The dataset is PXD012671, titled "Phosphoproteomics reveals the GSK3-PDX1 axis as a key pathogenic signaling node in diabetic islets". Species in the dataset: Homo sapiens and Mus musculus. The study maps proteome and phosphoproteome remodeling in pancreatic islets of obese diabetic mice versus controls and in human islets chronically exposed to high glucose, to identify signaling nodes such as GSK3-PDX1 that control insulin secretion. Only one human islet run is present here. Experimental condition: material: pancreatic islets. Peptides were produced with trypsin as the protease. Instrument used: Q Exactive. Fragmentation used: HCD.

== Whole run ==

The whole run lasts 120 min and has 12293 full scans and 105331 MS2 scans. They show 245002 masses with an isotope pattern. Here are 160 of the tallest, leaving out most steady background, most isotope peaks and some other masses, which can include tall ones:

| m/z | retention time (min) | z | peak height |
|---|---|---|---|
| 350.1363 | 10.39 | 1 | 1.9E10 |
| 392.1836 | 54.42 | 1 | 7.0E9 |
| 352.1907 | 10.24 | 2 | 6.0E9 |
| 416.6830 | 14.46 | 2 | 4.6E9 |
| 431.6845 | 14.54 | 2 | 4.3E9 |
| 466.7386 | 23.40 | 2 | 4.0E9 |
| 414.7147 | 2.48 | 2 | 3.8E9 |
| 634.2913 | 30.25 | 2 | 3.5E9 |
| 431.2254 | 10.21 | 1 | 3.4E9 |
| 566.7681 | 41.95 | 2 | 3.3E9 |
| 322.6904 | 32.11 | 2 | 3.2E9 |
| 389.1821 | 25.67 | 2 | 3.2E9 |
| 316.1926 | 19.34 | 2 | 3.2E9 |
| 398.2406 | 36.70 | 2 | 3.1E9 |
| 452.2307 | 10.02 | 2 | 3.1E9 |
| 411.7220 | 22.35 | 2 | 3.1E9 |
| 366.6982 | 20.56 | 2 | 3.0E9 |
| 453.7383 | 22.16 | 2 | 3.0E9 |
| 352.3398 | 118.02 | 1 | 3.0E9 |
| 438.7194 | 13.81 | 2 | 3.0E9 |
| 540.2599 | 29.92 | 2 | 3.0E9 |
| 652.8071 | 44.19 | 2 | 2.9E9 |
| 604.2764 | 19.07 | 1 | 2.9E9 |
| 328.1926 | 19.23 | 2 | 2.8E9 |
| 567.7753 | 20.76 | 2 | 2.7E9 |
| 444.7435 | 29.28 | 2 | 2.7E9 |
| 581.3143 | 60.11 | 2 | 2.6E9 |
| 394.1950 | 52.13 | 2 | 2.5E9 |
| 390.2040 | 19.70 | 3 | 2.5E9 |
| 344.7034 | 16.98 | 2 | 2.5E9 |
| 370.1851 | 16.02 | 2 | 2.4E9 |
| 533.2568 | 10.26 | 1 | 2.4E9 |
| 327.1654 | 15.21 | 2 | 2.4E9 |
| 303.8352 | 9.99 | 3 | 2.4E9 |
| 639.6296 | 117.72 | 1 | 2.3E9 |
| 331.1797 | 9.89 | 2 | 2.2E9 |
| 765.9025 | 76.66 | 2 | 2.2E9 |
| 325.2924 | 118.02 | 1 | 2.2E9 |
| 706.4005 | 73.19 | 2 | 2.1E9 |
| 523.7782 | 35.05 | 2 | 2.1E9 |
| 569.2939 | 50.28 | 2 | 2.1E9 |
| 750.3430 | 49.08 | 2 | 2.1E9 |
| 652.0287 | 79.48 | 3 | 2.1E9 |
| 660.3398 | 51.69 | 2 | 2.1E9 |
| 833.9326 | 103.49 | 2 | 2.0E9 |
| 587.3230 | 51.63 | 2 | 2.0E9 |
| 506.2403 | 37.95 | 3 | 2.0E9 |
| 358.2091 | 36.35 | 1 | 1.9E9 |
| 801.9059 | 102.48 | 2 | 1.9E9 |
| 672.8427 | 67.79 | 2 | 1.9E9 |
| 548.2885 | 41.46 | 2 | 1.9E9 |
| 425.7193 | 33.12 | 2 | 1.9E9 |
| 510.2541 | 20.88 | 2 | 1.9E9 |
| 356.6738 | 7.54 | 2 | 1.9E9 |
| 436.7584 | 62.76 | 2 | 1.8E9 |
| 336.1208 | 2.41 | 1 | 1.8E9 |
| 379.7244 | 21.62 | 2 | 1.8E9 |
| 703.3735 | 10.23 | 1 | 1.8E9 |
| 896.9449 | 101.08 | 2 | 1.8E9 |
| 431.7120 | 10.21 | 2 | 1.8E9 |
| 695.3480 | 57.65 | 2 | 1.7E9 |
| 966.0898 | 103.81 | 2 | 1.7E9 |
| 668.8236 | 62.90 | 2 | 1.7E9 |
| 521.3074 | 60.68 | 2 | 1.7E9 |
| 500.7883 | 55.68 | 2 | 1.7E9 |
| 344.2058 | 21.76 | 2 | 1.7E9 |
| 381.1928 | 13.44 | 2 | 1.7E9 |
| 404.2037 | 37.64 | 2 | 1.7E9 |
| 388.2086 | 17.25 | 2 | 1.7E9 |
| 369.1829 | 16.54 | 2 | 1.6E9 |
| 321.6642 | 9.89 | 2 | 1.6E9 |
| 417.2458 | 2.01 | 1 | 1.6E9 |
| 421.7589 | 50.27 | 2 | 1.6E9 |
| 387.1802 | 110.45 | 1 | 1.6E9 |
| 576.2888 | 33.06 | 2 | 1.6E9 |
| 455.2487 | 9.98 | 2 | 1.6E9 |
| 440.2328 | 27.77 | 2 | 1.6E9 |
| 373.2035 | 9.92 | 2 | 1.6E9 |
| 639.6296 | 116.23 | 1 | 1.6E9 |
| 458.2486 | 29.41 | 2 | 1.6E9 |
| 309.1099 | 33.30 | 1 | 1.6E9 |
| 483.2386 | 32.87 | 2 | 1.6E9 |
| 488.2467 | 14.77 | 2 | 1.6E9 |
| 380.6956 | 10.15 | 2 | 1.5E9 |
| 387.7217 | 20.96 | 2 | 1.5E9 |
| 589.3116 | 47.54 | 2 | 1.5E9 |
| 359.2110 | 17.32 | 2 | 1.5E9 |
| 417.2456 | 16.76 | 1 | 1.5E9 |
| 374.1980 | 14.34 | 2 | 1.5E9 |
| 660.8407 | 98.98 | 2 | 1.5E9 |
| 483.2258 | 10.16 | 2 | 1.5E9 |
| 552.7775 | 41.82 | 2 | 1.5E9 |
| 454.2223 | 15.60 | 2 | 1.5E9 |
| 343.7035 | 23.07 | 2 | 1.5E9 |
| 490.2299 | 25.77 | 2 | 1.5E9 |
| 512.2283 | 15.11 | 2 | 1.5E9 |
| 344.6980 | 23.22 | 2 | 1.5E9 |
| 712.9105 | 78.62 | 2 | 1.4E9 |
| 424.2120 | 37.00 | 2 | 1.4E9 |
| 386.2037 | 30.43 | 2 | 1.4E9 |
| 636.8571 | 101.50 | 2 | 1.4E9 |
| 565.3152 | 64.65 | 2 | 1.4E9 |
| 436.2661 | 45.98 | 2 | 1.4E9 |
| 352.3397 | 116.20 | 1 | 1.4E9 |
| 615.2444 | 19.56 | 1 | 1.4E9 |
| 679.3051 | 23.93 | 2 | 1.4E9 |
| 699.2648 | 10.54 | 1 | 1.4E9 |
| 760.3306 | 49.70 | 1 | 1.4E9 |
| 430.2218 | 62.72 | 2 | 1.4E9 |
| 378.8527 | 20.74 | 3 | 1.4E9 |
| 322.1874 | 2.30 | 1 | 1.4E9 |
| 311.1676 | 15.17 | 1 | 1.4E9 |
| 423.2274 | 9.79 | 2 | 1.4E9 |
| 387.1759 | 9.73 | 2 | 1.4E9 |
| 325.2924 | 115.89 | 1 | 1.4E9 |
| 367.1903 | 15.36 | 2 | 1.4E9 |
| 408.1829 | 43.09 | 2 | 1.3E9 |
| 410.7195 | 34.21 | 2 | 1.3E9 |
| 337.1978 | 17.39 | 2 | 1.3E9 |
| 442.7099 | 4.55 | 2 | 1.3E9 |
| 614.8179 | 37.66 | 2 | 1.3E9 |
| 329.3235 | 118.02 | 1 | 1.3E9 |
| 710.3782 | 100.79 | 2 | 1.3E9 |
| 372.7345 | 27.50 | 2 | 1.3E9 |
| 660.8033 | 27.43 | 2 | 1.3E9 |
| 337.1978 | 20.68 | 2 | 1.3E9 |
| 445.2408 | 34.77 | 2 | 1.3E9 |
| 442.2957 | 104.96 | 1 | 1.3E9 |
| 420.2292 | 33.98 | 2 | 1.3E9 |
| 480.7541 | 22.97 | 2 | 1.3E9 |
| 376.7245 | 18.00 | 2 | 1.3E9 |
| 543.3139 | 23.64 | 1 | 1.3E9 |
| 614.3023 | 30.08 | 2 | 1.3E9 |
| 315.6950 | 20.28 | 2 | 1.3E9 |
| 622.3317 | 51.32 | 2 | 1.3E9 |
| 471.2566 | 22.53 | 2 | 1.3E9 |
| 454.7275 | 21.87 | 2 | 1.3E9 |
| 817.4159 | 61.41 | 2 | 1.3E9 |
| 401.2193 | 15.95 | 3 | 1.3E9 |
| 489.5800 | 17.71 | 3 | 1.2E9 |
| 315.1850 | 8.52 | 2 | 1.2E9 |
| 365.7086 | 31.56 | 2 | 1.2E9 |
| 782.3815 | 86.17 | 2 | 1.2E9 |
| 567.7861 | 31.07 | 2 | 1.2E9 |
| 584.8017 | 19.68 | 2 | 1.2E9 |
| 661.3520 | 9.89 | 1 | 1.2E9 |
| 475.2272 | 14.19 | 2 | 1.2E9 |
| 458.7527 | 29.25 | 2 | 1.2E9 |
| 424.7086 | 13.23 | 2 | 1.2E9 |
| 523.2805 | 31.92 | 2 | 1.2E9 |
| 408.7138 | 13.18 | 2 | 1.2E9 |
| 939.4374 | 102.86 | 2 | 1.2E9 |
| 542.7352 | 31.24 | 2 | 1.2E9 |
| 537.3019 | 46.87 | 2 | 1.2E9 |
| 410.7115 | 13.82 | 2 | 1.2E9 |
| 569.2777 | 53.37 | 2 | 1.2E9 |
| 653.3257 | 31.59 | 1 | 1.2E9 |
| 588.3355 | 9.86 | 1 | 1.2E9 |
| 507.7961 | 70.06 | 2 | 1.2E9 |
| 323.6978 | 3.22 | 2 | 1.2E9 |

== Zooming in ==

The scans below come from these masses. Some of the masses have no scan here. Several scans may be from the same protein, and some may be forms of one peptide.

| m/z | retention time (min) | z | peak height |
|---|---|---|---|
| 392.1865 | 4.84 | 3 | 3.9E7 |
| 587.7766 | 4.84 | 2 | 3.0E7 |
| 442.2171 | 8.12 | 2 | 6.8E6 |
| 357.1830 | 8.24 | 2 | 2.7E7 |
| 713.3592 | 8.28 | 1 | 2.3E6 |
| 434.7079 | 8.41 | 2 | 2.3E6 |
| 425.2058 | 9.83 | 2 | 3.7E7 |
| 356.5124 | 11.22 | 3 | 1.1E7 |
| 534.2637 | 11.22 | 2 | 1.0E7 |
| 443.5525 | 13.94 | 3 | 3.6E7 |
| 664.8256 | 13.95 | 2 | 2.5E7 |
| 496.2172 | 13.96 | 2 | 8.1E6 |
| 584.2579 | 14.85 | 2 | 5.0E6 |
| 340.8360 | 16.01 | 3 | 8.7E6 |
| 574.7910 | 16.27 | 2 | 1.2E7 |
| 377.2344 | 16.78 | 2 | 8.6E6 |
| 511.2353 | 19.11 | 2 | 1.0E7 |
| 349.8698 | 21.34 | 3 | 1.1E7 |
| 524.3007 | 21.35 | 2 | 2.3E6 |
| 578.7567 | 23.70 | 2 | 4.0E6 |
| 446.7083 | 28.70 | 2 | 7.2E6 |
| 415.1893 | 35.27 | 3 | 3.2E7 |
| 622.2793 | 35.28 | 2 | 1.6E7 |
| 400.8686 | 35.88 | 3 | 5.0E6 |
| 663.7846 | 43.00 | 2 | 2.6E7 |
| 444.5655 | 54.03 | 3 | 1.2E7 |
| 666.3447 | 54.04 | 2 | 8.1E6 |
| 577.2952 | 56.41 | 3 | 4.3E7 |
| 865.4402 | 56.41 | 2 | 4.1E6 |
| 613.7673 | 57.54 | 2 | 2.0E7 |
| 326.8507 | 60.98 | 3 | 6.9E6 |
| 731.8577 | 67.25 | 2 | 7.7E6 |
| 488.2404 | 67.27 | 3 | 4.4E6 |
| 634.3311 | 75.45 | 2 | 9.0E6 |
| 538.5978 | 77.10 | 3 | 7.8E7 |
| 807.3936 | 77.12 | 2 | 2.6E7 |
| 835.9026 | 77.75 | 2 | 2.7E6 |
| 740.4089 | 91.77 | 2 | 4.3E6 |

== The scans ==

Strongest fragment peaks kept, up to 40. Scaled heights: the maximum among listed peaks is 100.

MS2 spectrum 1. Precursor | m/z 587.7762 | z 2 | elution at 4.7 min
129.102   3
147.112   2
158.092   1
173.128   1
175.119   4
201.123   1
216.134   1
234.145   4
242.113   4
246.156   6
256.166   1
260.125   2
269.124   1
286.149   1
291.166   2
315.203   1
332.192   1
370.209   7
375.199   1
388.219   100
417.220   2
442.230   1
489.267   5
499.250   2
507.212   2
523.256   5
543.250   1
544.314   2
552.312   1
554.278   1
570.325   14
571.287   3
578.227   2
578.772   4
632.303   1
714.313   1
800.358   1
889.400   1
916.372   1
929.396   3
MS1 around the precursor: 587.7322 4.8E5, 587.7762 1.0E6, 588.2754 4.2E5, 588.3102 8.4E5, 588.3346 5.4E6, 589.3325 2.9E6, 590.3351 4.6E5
Interpreted peaks:
m/z 175.119: y1 +R
m/z 246.156: y2 +A
m/z 375.199: y3 +E
m/z 632.303: y5 +QE
m/z 889.400: y7 +QE
m/z 523.256: y8^2 +R
m/z 286.149: b2 +ER
m/z 543.250: b4 +QE
m/z 800.358: b6 +QE
m/z 929.396: b7 +E
m/z 158.092: y1-NH3
m/z 269.124: b2-NH3
m/z 578.772: prec-H2O^2
Peptide: ERQEQEEAR (almost certain)

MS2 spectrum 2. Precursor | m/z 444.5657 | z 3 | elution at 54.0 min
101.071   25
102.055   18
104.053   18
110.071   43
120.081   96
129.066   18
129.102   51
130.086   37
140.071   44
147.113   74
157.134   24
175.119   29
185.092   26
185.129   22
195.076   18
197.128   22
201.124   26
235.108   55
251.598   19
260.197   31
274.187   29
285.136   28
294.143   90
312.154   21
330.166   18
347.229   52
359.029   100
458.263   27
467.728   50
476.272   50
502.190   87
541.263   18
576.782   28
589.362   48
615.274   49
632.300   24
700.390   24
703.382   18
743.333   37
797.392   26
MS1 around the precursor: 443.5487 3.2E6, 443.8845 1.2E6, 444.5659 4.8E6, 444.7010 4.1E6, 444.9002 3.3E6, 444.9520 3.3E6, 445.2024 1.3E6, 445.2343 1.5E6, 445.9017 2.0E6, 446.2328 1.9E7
Interpreted peaks:
m/z 147.113: y1 +K
m/z 260.197: y2 +L
m/z 347.229: y3 +S
m/z 476.272: y4 +E
m/z 589.362: y5 +I
m/z 502.190: b4
m/z 251.598: b4^2
m/z 615.274: b5 +L
m/z 743.333: b6 +Q
m/z 129.102: y1-H2O
m/z 130.086: y1-NH3
m/z 458.263: y4-H2O
m/z 700.390: y6-NH3
m/z 312.154: int. IES-H2O
m/z 330.166: int. IES
m/z 101.071: Imm-Q
m/z 102.055: Imm-E
Peptide: DDRDLQIESLK (almost certain)

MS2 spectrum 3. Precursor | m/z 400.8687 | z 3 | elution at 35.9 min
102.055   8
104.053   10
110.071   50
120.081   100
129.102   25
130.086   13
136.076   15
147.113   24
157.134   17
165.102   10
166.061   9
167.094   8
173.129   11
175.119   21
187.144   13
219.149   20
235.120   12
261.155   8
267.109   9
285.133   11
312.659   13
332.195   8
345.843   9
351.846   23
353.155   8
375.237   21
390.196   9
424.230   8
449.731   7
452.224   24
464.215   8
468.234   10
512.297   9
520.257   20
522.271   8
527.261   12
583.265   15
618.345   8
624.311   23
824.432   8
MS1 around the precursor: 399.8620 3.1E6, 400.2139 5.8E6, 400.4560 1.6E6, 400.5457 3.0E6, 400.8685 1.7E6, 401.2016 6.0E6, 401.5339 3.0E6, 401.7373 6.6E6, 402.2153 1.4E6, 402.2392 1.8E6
Interpreted peaks:
m/z 175.119: y1 +R
m/z 375.237: y3 +SL
m/z 512.297: y4 +H
m/z 527.261: y8^2
m/z 351.846: y8^3
m/z 285.133: b2 +FH
m/z 449.731: y7-H2O^2
m/z 102.055: Imm-E
m/z 110.071: Imm-H
m/z 120.081: Imm-F
Peptide: FHEQFHSLR (almost certain)

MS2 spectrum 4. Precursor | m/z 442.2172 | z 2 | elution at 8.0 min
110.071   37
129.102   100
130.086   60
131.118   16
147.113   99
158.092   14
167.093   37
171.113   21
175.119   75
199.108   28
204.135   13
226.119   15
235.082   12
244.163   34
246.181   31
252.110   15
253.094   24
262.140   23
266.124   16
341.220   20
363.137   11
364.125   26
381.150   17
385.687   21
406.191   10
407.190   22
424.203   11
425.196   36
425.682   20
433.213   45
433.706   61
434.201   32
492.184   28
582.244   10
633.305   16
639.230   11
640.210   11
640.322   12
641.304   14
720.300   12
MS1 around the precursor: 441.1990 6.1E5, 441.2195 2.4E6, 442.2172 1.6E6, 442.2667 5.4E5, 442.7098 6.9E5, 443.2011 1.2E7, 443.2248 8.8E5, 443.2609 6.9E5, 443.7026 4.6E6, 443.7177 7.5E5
Interpreted peaks:
m/z 147.113: y1 +K
m/z 262.140: y2 +D
m/z 381.150: b3 +QDH
m/z 129.102: y1-H2O
m/z 130.086: y1-NH3
m/z 363.137: b3-H2O
m/z 364.125: b3-NH3
m/z 492.184: b4-NH3
m/z 720.300: b6-NH3
m/z 433.213: prec-H2O^2
m/z 433.706: prec-NH3^2
m/z 110.071: Imm-H
Peptide: QDHQLDK (highly likely)

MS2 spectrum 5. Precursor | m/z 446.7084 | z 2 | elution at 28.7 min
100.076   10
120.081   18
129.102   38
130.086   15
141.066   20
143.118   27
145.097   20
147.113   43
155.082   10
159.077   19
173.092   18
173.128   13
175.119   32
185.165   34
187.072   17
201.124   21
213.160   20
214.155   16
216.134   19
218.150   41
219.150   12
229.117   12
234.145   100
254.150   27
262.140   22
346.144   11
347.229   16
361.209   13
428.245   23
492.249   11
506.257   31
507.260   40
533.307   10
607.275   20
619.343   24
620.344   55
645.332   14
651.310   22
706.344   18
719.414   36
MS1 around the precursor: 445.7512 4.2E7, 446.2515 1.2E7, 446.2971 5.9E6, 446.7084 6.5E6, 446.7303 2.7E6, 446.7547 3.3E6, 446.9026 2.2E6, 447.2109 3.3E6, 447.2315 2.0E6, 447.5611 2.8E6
Interpreted peaks:
m/z 147.113: y1 +K
m/z 262.140: y2 +D
m/z 361.209: y3 +V
m/z 492.249: y4 +M
m/z 607.275: y5 +D
m/z 706.344: y6 +V
m/z 187.072: b2 +AD
m/z 129.102: y1-H2O
m/z 130.086: y1-NH3
m/z 159.077: a2
Peptide: ADVDMVDK (almost certain)

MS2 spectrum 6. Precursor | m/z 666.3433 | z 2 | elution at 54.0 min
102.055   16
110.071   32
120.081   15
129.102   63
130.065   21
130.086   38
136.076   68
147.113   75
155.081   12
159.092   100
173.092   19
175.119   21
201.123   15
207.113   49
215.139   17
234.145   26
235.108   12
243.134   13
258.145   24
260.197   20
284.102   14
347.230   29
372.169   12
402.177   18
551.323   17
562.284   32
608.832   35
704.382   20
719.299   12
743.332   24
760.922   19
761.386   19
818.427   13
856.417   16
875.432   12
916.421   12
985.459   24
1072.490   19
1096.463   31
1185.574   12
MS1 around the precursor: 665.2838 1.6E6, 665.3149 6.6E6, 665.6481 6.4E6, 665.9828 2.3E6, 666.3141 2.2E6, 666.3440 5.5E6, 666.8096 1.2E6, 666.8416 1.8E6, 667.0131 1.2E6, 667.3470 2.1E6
Same neutral mass as scan 2, at another charge and at about the same time. Shared peaks include that scan's b6, y1, y2 and y3.
Interpreted peaks:
m/z 147.113: y1 +K
m/z 260.197: y2 +L
m/z 347.230: y3 +S
m/z 608.832: y10^2
m/z 743.332: b6
m/z 372.169: b6^2
m/z 856.417: b7 +I
m/z 985.459: b8 +E
m/z 1072.490: b9 +S
m/z 1185.574: b10 +L
m/z 129.102: y1-H2O
m/z 130.086: y1-NH3
m/z 102.055: Imm-E
Peptide: DDRDLQIESLK (almost certain)

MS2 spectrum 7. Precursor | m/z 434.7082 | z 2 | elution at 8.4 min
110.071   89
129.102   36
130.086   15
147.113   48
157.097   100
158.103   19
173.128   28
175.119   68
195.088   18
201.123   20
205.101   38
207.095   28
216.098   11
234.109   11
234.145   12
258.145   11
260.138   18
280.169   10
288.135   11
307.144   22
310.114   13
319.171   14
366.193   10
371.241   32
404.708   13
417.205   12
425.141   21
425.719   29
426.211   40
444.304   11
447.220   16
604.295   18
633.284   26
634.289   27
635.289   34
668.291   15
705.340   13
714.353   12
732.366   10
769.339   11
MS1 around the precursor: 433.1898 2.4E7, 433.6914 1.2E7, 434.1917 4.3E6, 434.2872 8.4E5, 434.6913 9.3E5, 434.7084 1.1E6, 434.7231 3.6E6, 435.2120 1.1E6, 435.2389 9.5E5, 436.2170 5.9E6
Interpreted peaks:
m/z 147.113: y1 +K
m/z 668.291: y6
m/z 769.339: y7 +T
m/z 201.123: b2 +VT
m/z 129.102: y1-H2O
m/z 130.086: y1-NH3
m/z 604.295: y6-CH4SO
m/z 705.340: y7-CH4SO
m/z 173.128: a2
Peptide: VTDTASM(ox)K (almost certain)

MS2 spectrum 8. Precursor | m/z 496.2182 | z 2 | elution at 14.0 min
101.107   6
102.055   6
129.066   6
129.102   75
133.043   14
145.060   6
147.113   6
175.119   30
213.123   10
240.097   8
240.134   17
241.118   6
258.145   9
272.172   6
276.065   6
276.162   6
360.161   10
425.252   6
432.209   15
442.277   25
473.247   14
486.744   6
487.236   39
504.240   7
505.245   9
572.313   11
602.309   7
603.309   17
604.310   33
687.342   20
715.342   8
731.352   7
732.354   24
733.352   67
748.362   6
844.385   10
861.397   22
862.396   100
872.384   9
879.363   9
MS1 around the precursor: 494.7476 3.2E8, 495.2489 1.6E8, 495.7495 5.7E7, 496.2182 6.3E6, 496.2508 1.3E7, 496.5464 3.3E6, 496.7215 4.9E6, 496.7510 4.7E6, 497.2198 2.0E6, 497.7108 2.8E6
Interpreted peaks:
m/z 175.119: y1 +R
m/z 272.172: y2 +P
m/z 473.247: y4 +NS
m/z 572.313: y5 +V
m/z 687.342: y6 +D
m/z 145.060: b2 +SG
m/z 133.043: Imm-C(cam)
Peptide: SGC(cam)DVNSPR (highly likely)

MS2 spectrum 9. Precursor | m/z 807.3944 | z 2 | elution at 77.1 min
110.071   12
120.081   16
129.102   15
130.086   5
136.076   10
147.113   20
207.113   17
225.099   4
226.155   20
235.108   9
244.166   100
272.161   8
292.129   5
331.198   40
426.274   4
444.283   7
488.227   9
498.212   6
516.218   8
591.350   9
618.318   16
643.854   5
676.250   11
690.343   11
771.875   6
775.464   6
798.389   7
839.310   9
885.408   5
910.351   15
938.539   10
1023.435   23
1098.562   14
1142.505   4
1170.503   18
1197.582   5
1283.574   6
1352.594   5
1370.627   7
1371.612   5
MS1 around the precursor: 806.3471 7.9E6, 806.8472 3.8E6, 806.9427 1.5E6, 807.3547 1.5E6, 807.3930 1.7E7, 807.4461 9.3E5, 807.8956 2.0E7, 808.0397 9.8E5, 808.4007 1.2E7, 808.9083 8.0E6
Interpreted peaks:
m/z 147.113: y1 +K
m/z 244.166: y2 +P
m/z 331.198: y3 +S
m/z 444.283: y4 +L
m/z 591.350: y5 +F
m/z 775.464: y7 +AL
m/z 938.539: y8 +Y
m/z 1098.562: y9 +C(cam)
m/z 618.318: y10^2 +H
m/z 690.343: y12^2 +GS
m/z 771.875: y13^2 +Y
m/z 235.108: b2 +AY
m/z 292.129: b3 +G
m/z 516.218: b5 +SH
m/z 676.250: b6 +C(cam)
m/z 839.310: b7 +Y
m/z 910.351: b8 +A
m/z 1023.435: b9 +L
m/z 1170.503: b10 +F
m/z 1370.627: b12 +LS
m/z 129.102: y1-H2O
m/z 130.086: y1-NH3
m/z 226.155: y2-H2O
m/z 426.274: y4-H2O
m/z 498.212: b5-H2O
m/z 207.113: a2
m/z 488.227: a5
m/z 1142.505: a10
m/z 798.389: prec-H2O^2
m/z 225.099: int. SH
m/z 110.071: Imm-H
m/z 120.081: Imm-F
m/z 136.076: Imm-Y
Peptide: AYGSHC(cam)YALFLSPK (almost certain)

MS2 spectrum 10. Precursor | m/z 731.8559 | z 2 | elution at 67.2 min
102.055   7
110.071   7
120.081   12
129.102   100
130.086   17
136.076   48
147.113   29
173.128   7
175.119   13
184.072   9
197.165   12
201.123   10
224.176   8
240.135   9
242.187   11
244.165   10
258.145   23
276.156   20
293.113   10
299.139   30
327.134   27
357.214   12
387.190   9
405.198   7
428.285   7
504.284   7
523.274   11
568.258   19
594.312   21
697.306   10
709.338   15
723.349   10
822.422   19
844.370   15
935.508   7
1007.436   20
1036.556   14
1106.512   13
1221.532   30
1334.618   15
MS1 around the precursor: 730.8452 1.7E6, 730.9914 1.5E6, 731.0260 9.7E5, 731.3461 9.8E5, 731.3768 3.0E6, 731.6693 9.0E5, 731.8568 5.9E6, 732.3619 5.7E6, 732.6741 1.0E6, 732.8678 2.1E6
Interpreted peaks:
m/z 147.113: y1 +K
m/z 276.156: y2 +E
m/z 405.198: y3 +E
m/z 568.258: y4 +Y
m/z 697.306: y5 +E
m/z 844.370: y6 +F
m/z 1007.436: y7 +Y
m/z 1106.512: y8 +V
m/z 1221.532: y9 +D
m/z 1334.618: y10 +L
m/z 242.187: b2 +KL
m/z 357.214: b3 +D
m/z 129.102: y1-H2O
m/z 130.086: y1-NH3
m/z 258.145: y2-H2O
m/z 387.190: y3-H2O
m/z 224.176: b2-H2O
m/z 723.349: prec-NH3^2
m/z 293.113: int. EY
m/z 102.055: Imm-E
m/z 120.081: Imm-F
m/z 136.076: Imm-Y
Peptide: KLDVYFEYEEK (almost certain)

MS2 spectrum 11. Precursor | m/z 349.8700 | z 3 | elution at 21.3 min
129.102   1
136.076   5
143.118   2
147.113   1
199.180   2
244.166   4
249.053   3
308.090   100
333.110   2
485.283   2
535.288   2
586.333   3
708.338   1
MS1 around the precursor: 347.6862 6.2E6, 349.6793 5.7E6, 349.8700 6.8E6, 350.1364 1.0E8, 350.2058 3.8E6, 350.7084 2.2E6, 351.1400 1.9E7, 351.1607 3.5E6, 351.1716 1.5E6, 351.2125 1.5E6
Interpreted peaks:
m/z 147.113: y1 +K
m/z 708.338: y6
m/z 129.102: y1-H2O
m/z 199.180: a2
Peptide: IILGTHHEK (highly likely)

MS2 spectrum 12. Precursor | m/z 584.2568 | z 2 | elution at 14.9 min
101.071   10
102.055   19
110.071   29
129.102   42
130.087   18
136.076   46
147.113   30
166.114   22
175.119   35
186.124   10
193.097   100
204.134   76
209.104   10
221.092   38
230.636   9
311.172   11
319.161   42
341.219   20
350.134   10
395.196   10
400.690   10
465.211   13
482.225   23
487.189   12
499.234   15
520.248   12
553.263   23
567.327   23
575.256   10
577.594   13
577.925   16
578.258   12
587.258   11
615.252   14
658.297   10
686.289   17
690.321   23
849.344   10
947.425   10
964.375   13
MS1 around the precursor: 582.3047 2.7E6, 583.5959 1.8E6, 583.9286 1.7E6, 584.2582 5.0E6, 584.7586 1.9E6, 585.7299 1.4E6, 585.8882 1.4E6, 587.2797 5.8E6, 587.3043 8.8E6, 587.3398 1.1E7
Interpreted peaks:
m/z 147.113: y1 +K
m/z 204.134: y2 +G
m/z 319.161: y3 +D
m/z 482.225: y4 +Y
m/z 553.263: y5 +A
m/z 690.321: y6 +H
m/z 947.425: y8 +EQ
m/z 221.092: b2 +GY
m/z 350.134: b3 +E
m/z 615.252: b5 +QH
m/z 686.289: b6 +A
m/z 964.375: b8 +YD
m/z 129.102: y1-H2O
m/z 130.087: y1-NH3
m/z 186.124: y2-H2O
m/z 400.690: y7-H2O^2
m/z 465.211: y8-H2O^2
m/z 193.097: a2
m/z 587.258: a5
m/z 658.297: a6
m/z 575.256: prec-H2O^2
m/z 209.104: int. HA
m/z 101.071: Imm-Q
m/z 102.055: Imm-E
m/z 110.071: Imm-H
m/z 136.076: Imm-Y
Peptide: GYEQHAYDGK (almost certain)

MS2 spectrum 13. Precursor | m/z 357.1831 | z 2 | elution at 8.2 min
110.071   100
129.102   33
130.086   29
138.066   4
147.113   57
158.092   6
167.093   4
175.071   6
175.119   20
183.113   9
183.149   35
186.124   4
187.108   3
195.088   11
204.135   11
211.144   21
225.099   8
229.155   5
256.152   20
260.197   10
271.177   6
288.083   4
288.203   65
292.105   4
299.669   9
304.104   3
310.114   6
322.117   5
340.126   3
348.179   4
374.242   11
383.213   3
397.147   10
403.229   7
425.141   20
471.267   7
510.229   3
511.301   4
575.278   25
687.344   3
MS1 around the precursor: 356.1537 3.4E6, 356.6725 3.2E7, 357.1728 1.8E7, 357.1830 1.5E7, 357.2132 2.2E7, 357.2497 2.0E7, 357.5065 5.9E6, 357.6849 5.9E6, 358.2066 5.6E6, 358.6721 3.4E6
Interpreted peaks:
m/z 147.113: y1 +K
m/z 260.197: y2 +I
m/z 374.242: y4 +GG
m/z 511.301: y5 +H
m/z 256.152: y5^2
m/z 340.126: b3 +SDH
m/z 397.147: b4 +G
m/z 129.102: y1-H2O
m/z 130.086: y1-NH3
m/z 322.117: b3-H2O
m/z 175.071: a2
m/z 348.179: prec-H2O^2
m/z 167.093: int. HG-CO
m/z 195.088: int. HG
m/z 310.114: int. DHG
m/z 110.071: Imm-H
Peptide: SDHGGIK (almost certain)

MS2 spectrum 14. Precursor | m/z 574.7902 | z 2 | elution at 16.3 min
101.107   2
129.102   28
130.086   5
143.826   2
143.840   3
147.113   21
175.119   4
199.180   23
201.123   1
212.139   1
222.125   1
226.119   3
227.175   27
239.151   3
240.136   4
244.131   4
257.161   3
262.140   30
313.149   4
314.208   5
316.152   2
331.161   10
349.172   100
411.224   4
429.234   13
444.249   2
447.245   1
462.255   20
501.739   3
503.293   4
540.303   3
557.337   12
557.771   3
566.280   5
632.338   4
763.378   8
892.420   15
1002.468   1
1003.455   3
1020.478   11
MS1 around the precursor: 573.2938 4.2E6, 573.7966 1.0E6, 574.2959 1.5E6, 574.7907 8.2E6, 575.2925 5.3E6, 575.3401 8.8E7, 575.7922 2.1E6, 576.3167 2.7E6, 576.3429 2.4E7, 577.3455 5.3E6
Interpreted peaks:
m/z 175.119: y1 +R
m/z 503.293: y4 +TQV
m/z 632.338: y5 +E
m/z 763.378: y6 +M
m/z 892.420: y7 +E
m/z 1020.478: y8 +Q
m/z 257.161: b2 +KQ
m/z 1002.468: y8-H2O
m/z 1003.455: y8-NH3
m/z 501.739: y8-H2O^2
m/z 239.151: b2-H2O
m/z 240.136: b2-NH3
m/z 101.107: a1
m/z 566.280: prec-NH3^2
Peptide: KQEMETQVR (almost certain)

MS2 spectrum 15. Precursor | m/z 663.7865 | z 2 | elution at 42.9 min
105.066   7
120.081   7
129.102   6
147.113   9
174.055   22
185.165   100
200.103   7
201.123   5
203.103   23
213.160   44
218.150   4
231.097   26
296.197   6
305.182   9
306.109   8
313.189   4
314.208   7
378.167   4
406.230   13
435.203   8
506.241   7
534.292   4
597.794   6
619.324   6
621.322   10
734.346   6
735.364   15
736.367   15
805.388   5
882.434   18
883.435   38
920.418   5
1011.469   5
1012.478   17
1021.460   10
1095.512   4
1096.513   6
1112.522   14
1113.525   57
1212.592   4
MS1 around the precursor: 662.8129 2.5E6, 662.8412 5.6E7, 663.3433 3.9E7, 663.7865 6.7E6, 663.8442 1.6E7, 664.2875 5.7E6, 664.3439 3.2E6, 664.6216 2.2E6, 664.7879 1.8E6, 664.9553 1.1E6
Interpreted peaks:
m/z 147.113: y1 +K
m/z 435.203: y3 +C(cam)Q
m/z 506.241: y4 +A
m/z 619.324: y5 +L
m/z 734.346: y6 +D
m/z 805.388: y7 +A
m/z 920.418: y8 +D
m/z 1021.460: y9 +T
m/z 306.109: b2 +SW(diox)
m/z 129.102: y1-H2O
Peptide: SW(diox)TDADLAC(cam)QK (about even)

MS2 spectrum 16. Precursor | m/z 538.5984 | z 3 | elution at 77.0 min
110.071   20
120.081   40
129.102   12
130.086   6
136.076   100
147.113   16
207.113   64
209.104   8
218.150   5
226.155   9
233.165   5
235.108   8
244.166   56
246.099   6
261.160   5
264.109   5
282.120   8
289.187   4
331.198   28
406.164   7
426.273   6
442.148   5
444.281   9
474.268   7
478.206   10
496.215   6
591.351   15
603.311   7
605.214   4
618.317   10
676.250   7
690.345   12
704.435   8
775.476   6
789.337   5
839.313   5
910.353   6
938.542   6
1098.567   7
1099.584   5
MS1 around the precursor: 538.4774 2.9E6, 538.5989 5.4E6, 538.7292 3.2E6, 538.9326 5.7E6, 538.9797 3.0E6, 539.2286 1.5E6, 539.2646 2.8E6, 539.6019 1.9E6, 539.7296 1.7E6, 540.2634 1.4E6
The same neutral mass as scan 9, at another charge and at about the same time. Shared peaks include that scan's y3, y4, y5, y7, y8, y9, y10^2 and y12^2.
Interpreted peaks:
m/z 147.113: y1 +K
m/z 244.166: y2 +P
m/z 331.198: y3 +S
m/z 444.281: y4 +L
m/z 591.351: y5 +F
m/z 704.435: y6 +L
m/z 775.476: y7 +A
m/z 938.542: y8 +Y
m/z 1098.567: y9 +C(cam)
m/z 618.317: y10^2 +H
m/z 690.345: y12^2 +GS
m/z 235.108: b2 +AY
m/z 676.250: b6
m/z 839.313: b7 +Y
m/z 910.353: b8 +A
m/z 129.102: y1-H2O
m/z 130.086: y1-NH3
m/z 226.155: y2-H2O
m/z 426.273: y4-H2O
m/z 207.113: a2
m/z 233.165: int. LF-CO
m/z 261.160: int. LF
m/z 264.109: int. GSH-H2O
m/z 282.120: int. GSH
m/z 442.148: int. GSHC(cam)
m/z 110.071: Imm-H
m/z 120.081: Imm-F
m/z 136.076: Imm-Y
Peptide: AYGSHC(cam)YALFLSPK (almost certain)

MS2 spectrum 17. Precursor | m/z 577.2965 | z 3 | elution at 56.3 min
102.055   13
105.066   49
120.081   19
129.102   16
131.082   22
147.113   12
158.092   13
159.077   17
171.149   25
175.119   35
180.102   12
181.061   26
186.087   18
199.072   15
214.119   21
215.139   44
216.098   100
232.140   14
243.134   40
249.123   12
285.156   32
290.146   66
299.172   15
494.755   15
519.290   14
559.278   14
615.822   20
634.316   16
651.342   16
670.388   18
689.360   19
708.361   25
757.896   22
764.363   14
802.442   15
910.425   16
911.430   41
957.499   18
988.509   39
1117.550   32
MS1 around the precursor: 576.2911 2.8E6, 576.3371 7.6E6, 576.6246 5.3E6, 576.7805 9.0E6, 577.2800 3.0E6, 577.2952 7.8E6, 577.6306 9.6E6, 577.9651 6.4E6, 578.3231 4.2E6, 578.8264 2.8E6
Interpreted peaks:
m/z 147.113: y1 +K
m/z 689.360: y5
m/z 802.442: y6 +L
m/z 988.509: y8 +GE
m/z 494.755: y8^2
m/z 1117.550: y9 +E
m/z 559.278: y9^2
m/z 615.822: y10^2 +L
m/z 651.342: y11^2 +A
m/z 708.361: y12^2 +N
m/z 757.896: y13^2 +V
m/z 216.098: b2 +SQ
m/z 129.102: y1-H2O
m/z 199.072: b2-NH3
m/z 910.425: b9-H2O
m/z 285.156: int. VNA
m/z 299.172: int. NAL
m/z 102.055: Imm-E
Peptide: SQVNALEGELEEQRK (almost certain)

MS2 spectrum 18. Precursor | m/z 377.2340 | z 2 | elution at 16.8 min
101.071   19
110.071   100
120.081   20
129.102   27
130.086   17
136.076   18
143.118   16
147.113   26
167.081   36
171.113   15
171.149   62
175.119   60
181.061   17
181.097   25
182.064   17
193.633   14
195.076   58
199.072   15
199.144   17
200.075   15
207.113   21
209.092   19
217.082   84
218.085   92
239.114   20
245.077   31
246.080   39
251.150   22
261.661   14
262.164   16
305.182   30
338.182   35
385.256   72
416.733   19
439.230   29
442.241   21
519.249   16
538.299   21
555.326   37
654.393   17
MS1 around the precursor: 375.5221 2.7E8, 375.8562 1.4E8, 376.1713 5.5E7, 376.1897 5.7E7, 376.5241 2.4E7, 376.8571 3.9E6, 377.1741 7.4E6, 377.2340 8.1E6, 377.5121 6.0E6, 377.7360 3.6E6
Interpreted peaks:
m/z 147.113: y1 +K
m/z 305.182: y3 +TG
m/z 442.241: y4 +H
m/z 555.326: y5 +L
m/z 654.393: y6 +V
m/z 199.144: b2 +VV
m/z 129.102: y1-H2O
m/z 130.086: y1-NH3
m/z 538.299: y5-NH3
m/z 171.149: a2
m/z 110.071: Imm-H
Peptide: VVLHTGK (almost certain)

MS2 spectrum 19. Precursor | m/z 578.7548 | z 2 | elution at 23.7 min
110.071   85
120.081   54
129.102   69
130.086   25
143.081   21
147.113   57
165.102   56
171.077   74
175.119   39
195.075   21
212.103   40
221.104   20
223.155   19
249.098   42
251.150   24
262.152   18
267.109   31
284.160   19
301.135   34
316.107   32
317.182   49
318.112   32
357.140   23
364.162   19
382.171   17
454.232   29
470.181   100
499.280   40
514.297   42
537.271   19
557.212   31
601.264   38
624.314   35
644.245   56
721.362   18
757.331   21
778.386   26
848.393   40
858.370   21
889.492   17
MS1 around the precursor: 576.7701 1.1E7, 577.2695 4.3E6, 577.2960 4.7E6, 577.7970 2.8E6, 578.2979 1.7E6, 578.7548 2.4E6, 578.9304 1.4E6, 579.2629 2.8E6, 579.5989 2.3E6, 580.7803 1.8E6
Interpreted peaks:
m/z 316.107: y2 +HC(cam)
m/z 470.181: y4 +PG
m/z 557.212: y5 +S
m/z 644.245: y6 +S
m/z 757.331: y7 +I
m/z 858.370: y8 +T
m/z 212.103: b2 +NP
m/z 195.075: b2-NH3
m/z 382.171: b4-H2O
m/z 110.071: Imm-H
Peptide: NPSTISSPGHC(cam) (almost certain)

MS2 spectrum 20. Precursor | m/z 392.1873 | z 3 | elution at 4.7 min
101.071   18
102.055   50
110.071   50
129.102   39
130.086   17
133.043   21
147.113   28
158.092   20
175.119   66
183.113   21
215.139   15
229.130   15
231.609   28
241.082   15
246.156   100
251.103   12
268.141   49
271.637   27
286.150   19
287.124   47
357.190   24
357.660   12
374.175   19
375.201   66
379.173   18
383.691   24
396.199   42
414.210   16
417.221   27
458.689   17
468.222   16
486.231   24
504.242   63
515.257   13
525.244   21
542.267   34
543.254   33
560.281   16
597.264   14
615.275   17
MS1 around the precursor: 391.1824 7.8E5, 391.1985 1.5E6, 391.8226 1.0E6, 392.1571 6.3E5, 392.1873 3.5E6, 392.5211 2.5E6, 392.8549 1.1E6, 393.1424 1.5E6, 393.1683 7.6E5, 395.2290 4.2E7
Same neutral mass as scan 1, at another charge and at about the same time. Recurring here: that scan's b2, b4, y1, y2 and y3.
Interpreted peaks:
m/z 175.119: y1 +R
m/z 246.156: y2 +A
m/z 375.201: y3 +E
m/z 504.242: y4 +E
m/z 286.150: b2 +ER
m/z 414.210: b3 +Q
m/z 543.254: b4 +E
m/z 158.092: y1-NH3
m/z 229.130: y2-NH3
m/z 357.190: y3-H2O
m/z 486.231: y4-H2O
m/z 615.275: y5-NH3
m/z 268.141: b2-H2O
m/z 396.199: b3-H2O
m/z 525.244: b4-H2O
m/z 102.055: a1
m/z 515.257: a4
m/z 542.267: int. RQEQ
m/z 101.071: Imm-Q
Peptide: ERQEQEEAR (almost certain)

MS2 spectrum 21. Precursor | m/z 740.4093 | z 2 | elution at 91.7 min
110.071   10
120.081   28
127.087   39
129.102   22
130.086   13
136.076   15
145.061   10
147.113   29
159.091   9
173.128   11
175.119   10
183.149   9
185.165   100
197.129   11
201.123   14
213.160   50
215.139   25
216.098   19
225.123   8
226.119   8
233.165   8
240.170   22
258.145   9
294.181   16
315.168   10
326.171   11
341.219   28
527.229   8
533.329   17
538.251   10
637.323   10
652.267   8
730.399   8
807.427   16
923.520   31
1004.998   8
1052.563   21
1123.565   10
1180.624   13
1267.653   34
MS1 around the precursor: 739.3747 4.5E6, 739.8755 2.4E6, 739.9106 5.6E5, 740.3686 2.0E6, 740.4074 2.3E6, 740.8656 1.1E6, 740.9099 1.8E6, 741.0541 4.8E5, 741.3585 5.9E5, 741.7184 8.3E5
Interpreted peaks:
m/z 147.113: y1 +K
m/z 533.329: y5
m/z 923.520: y9
m/z 1052.563: y10 +E
m/z 1180.624: y12 +GA
m/z 1267.653: y13 +S
m/z 213.160: b2 +VL
m/z 129.102: y1-H2O
m/z 130.086: y1-NH3
m/z 185.165: a2
m/z 145.061: int. SG
m/z 173.128: int. LS-CO
m/z 201.123: int. LS
m/z 216.098: int. SGA
m/z 258.145: int. LSG
m/z 120.081: Imm-F
Peptide: VLSGAEGSFVSSLVK (highly likely)

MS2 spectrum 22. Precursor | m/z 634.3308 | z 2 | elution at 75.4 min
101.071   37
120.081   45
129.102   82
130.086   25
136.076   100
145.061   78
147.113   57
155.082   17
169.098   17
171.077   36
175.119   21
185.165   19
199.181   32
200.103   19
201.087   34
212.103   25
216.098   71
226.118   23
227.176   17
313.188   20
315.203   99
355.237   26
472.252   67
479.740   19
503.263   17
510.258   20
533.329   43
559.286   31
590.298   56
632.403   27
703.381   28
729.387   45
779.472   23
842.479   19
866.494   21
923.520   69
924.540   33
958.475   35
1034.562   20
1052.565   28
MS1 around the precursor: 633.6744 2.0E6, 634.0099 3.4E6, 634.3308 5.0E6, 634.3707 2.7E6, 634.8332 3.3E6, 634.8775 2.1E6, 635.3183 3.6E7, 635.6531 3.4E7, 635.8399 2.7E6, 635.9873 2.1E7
Against scan 21, this peptide measures about 212.16 Da lighter. Recurring here: scan 21's y1, y5, y9 and y10.
Interpreted peaks:
m/z 147.113: y1 +K
m/z 533.329: y5
m/z 632.403: y6 +V
m/z 779.472: y7 +F
m/z 866.494: y8 +S
m/z 923.520: y9 +G
m/z 1052.565: y10 +E
m/z 145.061: b2 +SG
m/z 216.098: b3 +A
m/z 129.102: y1-H2O
m/z 130.086: y1-NH3
m/z 120.081: Imm-F
Peptide: SGAEGSFVSSLVK (almost certain)

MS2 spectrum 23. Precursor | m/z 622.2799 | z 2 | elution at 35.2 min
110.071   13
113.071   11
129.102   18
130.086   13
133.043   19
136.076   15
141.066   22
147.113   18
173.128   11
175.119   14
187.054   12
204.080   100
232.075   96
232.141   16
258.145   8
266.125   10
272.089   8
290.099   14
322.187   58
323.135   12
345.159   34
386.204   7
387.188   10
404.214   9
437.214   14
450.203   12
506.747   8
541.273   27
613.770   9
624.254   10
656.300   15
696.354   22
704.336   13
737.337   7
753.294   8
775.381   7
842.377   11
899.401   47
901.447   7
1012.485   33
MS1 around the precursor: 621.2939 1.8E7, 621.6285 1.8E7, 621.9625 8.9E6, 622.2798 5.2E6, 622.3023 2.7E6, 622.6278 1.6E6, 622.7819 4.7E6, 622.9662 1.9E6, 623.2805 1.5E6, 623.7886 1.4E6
Interpreted peaks:
m/z 147.113: y1 +K
m/z 404.214: y3 +QE
m/z 541.273: y4 +H
m/z 656.300: y5 +D
m/z 842.377: y6 +W
m/z 899.401: y7 +G
m/z 450.203: y7^2
m/z 1012.485: y8 +L
m/z 506.747: y8^2
m/z 232.075: b2 +C(cam)A
m/z 345.159: b3 +L
m/z 129.102: y1-H2O
m/z 130.086: y1-NH3
m/z 258.145: y2-H2O
m/z 386.204: y3-H2O
m/z 387.188: y3-NH3
m/z 133.043: a1
m/z 204.080: a2
m/z 613.770: prec-NH3^2
m/z 266.125: int. HQ
m/z 110.071: Imm-H
Peptide: C(cam)ALGWDHQEK (almost certain)

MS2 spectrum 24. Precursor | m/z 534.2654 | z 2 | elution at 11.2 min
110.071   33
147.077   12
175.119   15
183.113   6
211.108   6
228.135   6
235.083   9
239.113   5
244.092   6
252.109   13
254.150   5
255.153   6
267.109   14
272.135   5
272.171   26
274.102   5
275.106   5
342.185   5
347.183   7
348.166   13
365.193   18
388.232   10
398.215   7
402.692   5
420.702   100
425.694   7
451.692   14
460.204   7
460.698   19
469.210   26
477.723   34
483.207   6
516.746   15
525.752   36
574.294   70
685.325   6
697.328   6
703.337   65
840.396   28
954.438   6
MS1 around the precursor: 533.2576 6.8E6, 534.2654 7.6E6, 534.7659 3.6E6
Interpreted peaks:
m/z 175.119: y1 +R
m/z 388.232: y3 +VN
m/z 574.294: y5 +GE
m/z 703.337: y6 +E
m/z 840.396: y7 +H
m/z 420.702: y7^2
m/z 954.438: y8 +N
m/z 477.723: y8^2
m/z 228.135: b2 +IN
m/z 365.193: b3 +H
m/z 272.135: y2-NH3
m/z 685.325: y6-H2O
m/z 469.210: y8-NH3^2
m/z 211.108: b2-NH3
m/z 347.183: b3-H2O
m/z 348.166: b3-NH3
m/z 525.752: prec-NH3^2
m/z 239.113: int. HE-CO
m/z 252.109: int. NH
m/z 267.109: int. HE
m/z 110.071: Imm-H
Peptide: INHEGEVNR (almost certain)

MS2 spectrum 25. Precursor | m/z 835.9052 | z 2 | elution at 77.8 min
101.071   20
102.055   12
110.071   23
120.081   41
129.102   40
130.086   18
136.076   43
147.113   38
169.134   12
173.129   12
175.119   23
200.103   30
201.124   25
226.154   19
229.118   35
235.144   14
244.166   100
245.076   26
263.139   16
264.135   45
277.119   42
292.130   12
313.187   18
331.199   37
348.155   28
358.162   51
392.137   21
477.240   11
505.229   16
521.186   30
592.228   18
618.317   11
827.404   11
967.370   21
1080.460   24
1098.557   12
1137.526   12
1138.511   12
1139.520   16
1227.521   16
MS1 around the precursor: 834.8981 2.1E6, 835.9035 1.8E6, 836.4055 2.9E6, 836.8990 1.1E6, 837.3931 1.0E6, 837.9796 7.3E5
Relative to scan 9, this peptide measures about 57.02 Da heavier. Recurring here: scan 9's y1, y2, y3, y9 and y10^2. Shifted by that mass: scan 9's b2 to 292.130, b8 to 967.370, b9 to 1080.460, b10 to 1227.521.
Interpreted peaks:
m/z 147.113: y1 +K
m/z 244.166: y2 +P
m/z 331.199: y3 +S
m/z 1098.557: y9
m/z 618.317: y10^2 +H
m/z 292.130: b2 +(cam)-AY
m/z 967.370: b8
m/z 1080.460: b9 +L
m/z 1227.521: b10 +F
m/z 129.102: y1-H2O
m/z 130.086: y1-NH3
m/z 226.154: y2-H2O
m/z 313.187: y3-H2O
m/z 101.071: a1
m/z 264.135: a2
m/z 173.129: int. LS-CO
m/z 201.124: int. LS
m/z 110.071: Imm-H
m/z 120.081: Imm-F
m/z 136.076: Imm-Y
Peptide: (cam)-AYGSHC(cam)YALFLSPK (more likely than not)

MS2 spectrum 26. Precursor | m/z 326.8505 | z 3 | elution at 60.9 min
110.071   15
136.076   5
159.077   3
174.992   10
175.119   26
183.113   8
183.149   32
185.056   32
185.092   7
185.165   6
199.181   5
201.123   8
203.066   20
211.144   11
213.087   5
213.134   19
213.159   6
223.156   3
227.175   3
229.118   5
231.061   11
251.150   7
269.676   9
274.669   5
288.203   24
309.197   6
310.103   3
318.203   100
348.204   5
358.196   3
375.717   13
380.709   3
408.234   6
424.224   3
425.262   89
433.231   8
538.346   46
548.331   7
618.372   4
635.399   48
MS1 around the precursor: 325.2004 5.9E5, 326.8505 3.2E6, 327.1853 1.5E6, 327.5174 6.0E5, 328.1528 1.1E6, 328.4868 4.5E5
Interpreted peaks:
m/z 175.119: y1 +R
m/z 288.203: y2 +L
m/z 425.262: y3 +H
m/z 213.134: y3^2
m/z 538.346: y4 +L
m/z 269.676: y4^2
m/z 635.399: y5 +P
m/z 318.203: y5^2
m/z 375.717: y6^2 +D
m/z 433.231: y7^2 +D
m/z 229.118: b2 +LD
m/z 408.234: y3-NH3
m/z 618.372: y5-NH3
m/z 424.224: y7-H2O^2
m/z 201.123: a2
m/z 183.149: int. PL-CO
m/z 185.092: int. DP-CO
m/z 203.066: int. DD-CO
m/z 211.144: int. PL
m/z 213.087: int. DP
m/z 223.156: int. LH-CO
m/z 231.061: int. DD
m/z 251.150: int. LH
m/z 348.204: int. PLH
m/z 110.071: Imm-H
Peptide: LDDPLHLR (almost certain)

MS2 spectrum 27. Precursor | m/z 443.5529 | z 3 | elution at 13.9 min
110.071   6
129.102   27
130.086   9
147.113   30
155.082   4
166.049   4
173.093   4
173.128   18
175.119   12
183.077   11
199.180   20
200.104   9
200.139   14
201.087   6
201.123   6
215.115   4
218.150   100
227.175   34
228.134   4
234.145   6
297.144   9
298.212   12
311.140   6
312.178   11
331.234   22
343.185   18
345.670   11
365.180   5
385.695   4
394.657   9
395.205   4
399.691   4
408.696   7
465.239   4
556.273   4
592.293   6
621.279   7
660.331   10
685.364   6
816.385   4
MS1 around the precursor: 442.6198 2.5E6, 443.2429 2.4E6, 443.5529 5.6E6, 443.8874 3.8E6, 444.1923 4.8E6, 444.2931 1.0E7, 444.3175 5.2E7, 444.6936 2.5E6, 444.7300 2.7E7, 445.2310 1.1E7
Interpreted peaks:
m/z 147.113: y1 +K
m/z 234.145: y2 +S
m/z 592.293: y5 +TEQ
m/z 365.180: y6^2 +H
m/z 816.385: y7 +S
m/z 408.696: y7^2
m/z 465.239: y8^2 +L
m/z 200.104: b2 +AQ
m/z 129.102: y1-H2O
m/z 130.086: y1-NH3
m/z 173.093: y3-NH3^2
m/z 399.691: y7-H2O^2
m/z 556.273: y10-H2O^2
m/z 183.077: b2-NH3
m/z 110.071: Imm-H
Peptide: AQEALSHTEQSK (almost certain)

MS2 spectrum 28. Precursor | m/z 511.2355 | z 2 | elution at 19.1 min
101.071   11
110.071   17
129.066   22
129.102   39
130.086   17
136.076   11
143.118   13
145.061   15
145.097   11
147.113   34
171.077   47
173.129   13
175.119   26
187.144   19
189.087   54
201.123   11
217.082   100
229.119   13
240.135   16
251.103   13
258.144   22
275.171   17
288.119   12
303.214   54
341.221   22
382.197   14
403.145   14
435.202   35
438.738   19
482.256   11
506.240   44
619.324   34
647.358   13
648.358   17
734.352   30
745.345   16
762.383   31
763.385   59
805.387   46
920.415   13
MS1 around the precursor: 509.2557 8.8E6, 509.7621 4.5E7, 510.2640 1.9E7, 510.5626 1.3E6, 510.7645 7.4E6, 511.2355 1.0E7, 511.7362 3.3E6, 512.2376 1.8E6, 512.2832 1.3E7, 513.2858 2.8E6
Interpreted peaks:
m/z 147.113: y1 +K
m/z 275.171: y2 +Q
m/z 435.202: y3 +C(cam)
m/z 506.240: y4 +A
m/z 619.324: y5 +L
m/z 734.352: y6 +D
m/z 805.387: y7 +A
m/z 920.415: y8 +D
m/z 217.082: b2 +TD
m/z 288.119: b3 +A
m/z 403.145: b4 +D
m/z 129.102: y1-H2O
m/z 130.086: y1-NH3
m/z 258.144: y2-NH3
m/z 189.087: a2
m/z 201.123: int. DL-CO
m/z 229.119: int. DL
m/z 101.071: Imm-Q
Peptide: TDADLAC(cam)QK (almost certain)

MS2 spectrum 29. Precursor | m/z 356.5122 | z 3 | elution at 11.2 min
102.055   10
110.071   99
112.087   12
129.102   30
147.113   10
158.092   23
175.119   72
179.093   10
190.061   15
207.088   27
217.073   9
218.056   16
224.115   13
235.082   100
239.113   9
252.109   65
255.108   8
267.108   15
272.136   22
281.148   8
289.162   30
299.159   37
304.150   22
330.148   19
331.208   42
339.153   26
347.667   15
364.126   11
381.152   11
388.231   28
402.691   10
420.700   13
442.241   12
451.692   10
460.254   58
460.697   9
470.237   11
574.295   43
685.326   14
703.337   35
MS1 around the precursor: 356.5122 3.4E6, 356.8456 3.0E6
The same neutral mass as scan 24, at another charge and at about the same time. Shared peaks include scan 24's y1, y3, y5, y6 and y7^2.
Interpreted peaks:
m/z 175.119: y1 +R
m/z 289.162: y2 +N
m/z 388.231: y3 +V
m/z 574.295: y5 +GE
m/z 703.337: y6 +E
m/z 420.700: y7^2 +H
m/z 158.092: y1-NH3
m/z 272.136: y2-NH3
m/z 685.326: y6-H2O
m/z 381.152: int. NHE
m/z 102.055: Imm-E
m/z 110.071: Imm-H
m/z 112.087: Imm-R-NH3
Peptide: INHEGEVNR (almost certain)

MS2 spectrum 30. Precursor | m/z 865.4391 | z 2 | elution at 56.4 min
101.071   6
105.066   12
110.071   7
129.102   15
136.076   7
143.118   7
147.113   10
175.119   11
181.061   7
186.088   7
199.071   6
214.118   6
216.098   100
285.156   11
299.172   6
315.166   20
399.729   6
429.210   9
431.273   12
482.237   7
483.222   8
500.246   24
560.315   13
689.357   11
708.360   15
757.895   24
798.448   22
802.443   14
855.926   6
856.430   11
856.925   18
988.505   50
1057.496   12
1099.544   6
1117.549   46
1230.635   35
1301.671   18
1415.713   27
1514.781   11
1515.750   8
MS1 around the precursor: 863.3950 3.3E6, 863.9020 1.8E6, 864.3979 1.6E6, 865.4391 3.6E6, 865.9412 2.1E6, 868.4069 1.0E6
Same neutral mass as scan 17, at another charge and at about the same time. Recurring here: scan 17's b2, y1, y5, y6, y8, y9, y12^2 and y13^2.
Interpreted peaks:
m/z 147.113: y1 +K
m/z 431.273: y3 +QR
m/z 560.315: y4 +E
m/z 689.357: y5 +E
m/z 802.443: y6 +L
m/z 988.505: y8 +GE
m/z 1117.549: y9 +E
m/z 1230.635: y10 +L
m/z 1301.671: y11 +A
m/z 1415.713: y12 +N
m/z 708.360: y12^2
m/z 1514.781: y13 +V
m/z 757.895: y13^2
m/z 216.098: b2 +SQ
m/z 315.166: b3 +V
m/z 429.210: b4 +N
m/z 500.246: b5 +A
m/z 129.102: y1-H2O
m/z 1099.544: y9-H2O
m/z 199.071: b2-NH3
m/z 482.237: b5-H2O
m/z 483.222: b5-NH3
m/z 856.430: prec-H2O^2
m/z 856.925: prec-NH3^2
m/z 186.088: int. NA
m/z 214.118: int. VN
m/z 285.156: int. VNA
m/z 299.172: int. NAL
m/z 101.071: Imm-Q
Peptide: SQVNALEGELEEQRK (almost certain)

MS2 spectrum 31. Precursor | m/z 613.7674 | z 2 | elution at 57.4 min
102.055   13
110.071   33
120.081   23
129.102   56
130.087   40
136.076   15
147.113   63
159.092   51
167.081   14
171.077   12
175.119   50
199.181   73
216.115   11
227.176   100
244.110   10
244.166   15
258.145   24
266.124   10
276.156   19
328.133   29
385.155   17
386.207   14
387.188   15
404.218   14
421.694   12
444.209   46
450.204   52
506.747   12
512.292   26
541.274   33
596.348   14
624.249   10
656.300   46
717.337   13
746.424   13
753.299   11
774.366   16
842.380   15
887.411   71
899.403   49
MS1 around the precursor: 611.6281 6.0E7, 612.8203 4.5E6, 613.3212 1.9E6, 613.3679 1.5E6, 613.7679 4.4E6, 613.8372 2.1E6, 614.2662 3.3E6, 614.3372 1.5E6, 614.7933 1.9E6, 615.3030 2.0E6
Relative to scan 23, this peptide measures about 17.03 Da lighter. Shared peaks include that scan's y1, y3, y4, y5, y6, y7, y7^2 and y8^2. Shifted by that mass: that scan's b3 to 328.133.
Interpreted peaks:
m/z 147.113: y1 +K
m/z 276.156: y2 +E
m/z 404.218: y3 +Q
m/z 541.274: y4 +H
m/z 656.300: y5 +D
m/z 842.380: y6 +W
m/z 421.694: y6^2
m/z 899.403: y7 +G
m/z 450.204: y7^2
m/z 506.747: y8^2 +L
m/z 328.133: b3 +C(pyrocam)AL
m/z 385.155: b4 +G
m/z 129.102: y1-H2O
m/z 130.087: y1-NH3
m/z 258.145: y2-H2O
m/z 386.207: y3-H2O
m/z 387.188: y3-NH3
m/z 216.115: int. GW-CO
m/z 244.110: int. GW
m/z 266.124: int. HQ
m/z 102.055: Imm-E
m/z 110.071: Imm-H
m/z 159.092: Imm-W
Peptide: C(pyrocam)ALGWDHQEK (more likely than not)

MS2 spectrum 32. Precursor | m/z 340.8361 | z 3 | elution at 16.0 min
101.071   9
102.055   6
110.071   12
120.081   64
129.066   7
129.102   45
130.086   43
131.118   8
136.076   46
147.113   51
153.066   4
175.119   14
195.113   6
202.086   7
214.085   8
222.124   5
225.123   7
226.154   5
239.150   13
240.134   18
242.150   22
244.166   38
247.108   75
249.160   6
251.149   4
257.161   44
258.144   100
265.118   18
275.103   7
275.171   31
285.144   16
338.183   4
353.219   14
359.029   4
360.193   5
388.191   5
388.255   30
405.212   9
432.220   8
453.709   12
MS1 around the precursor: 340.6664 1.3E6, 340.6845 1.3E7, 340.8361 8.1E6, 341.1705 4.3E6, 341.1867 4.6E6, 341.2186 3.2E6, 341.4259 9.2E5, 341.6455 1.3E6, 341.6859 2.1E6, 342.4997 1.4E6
Interpreted peaks:
m/z 147.113: y1 +K
m/z 275.171: y2 +Q
m/z 388.255: y3 +L
m/z 129.102: y1-H2O
m/z 130.086: y1-NH3
m/z 257.161: y2-H2O
m/z 258.144: y2-NH3
m/z 338.183: int. SHL
m/z 101.071: Imm-Q
m/z 110.071: Imm-H
m/z 120.081: Imm-F
Peptide: FM(ox)NSHLQK (about even)

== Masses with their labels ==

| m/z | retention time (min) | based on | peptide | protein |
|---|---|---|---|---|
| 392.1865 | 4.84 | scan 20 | ERQEQEEAR | CTTN |
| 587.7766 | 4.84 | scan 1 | ERQEQEEAR | CTTN |
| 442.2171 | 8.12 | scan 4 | QDHQLDK | HIP1R |
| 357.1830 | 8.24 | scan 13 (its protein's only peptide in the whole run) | SDHGGIK | PREX1 (rests on one peptide) |
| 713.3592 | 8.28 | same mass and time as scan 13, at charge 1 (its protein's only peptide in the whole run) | SDHGGIK | PREX1 (rests on one peptide) |
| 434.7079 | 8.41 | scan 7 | VTDTASM(ox)K | PLBD1 |
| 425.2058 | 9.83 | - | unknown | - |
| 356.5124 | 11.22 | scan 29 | INHEGEVNR | RBBP7 (or a close relative) |
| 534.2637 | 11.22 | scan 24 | INHEGEVNR | RBBP7 (or a close relative) |
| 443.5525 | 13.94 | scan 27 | AQEALSHTEQSK | HIP1R |
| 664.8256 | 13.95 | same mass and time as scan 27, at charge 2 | AQEALSHTEQSK | HIP1R |
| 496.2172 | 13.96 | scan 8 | SGC(cam)DVNSPR | ANKFY1 |
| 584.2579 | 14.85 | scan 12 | GYEQHAYDGK | HLA-H |
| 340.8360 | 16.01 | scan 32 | FM(ox)NSHLQK (uncertain) | DDX6, if the peptide is right |
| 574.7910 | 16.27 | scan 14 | KQEMETQVR | HIP1R |
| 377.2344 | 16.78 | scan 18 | VVLHTGK | HIP1R |
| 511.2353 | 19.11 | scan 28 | TDADLAC(cam)QK | REG3A |
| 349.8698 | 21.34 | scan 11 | IILGTHHEK | HIP1R |
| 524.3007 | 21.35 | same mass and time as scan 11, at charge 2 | IILGTHHEK | HIP1R |
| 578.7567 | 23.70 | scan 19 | NPSTISSPGHC(cam) | REG3A |
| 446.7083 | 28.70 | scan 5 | ADVDMVDK | ANKFY1 |
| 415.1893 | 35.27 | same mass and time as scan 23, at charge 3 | C(cam)ALGWDHQEK | CTTN |
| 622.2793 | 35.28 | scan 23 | C(cam)ALGWDHQEK | CTTN |
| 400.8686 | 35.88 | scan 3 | FHEQFHSLR | HIP1R |
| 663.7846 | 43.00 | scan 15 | SW(diox)TDADLAC(cam)QK (only a guess) | REG3A, if the peptide is right |
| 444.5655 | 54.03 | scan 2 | DDRDLQIESLK | HIP1R |
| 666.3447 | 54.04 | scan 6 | DDRDLQIESLK | HIP1R |
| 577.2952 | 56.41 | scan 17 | SQVNALEGELEEQRK | HIP1R |
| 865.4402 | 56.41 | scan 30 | SQVNALEGELEEQRK | HIP1R |
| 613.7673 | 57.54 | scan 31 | C(pyrocam)ALGWDHQEK (uncertain) | CTTN, if the peptide is right |
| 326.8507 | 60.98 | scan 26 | LDDPLHLR | HIP1R |
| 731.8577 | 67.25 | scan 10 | KLDVYFEYEEK | SCFD1 |
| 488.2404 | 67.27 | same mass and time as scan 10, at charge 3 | KLDVYFEYEEK | SCFD1 |
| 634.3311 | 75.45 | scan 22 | SGAEGSFVSSLVK | REG3A |
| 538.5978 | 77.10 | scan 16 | AYGSHC(cam)YALFLSPK | REG3A |
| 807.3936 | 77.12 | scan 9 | AYGSHC(cam)YALFLSPK | REG3A |
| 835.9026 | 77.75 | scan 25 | (cam)-AYGSHC(cam)YALFLSPK (uncertain) | REG3A, if the peptide is right |
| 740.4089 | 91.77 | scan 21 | VLSGAEGSFVSSLVK | REG3A |

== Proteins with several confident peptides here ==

- Scans 1, 20 and 23: 2 peptides of Src substrate cortactin (CTTN, Q14247). These scans cover residues 246-255 and 380-388 of its 550 residues. Scan 31 may belong here too.
- Scans 2, 3, 4, 6, 11, 14, 17, 18, 26, 27 and 30: 9 peptides of Huntingtin-interacting protein 1-related protein (HIP1R, O75146). These scans cover residues 54-62, 253-261, 350-360, 386-400, 531-542, 642-649, 893-899, 978-986 and 1050-1056 of its 1068 residues.
- Scans 5 and 8: 2 peptides of Rabankyrin-5 (ANKFY1, Q9P2R3). These scans cover residues 280-287 and 747-755 of its 1169 residues.
- Scans 9, 16, 19, 21, 22 and 28: 5 peptides of Regenerating islet-derived protein 3-alpha (REG3A, Q06141). These scans cover residues 46-59, 62-70, 79-93 and 136-146 of its 175 residues. Scans 15 and 25 may belong here too.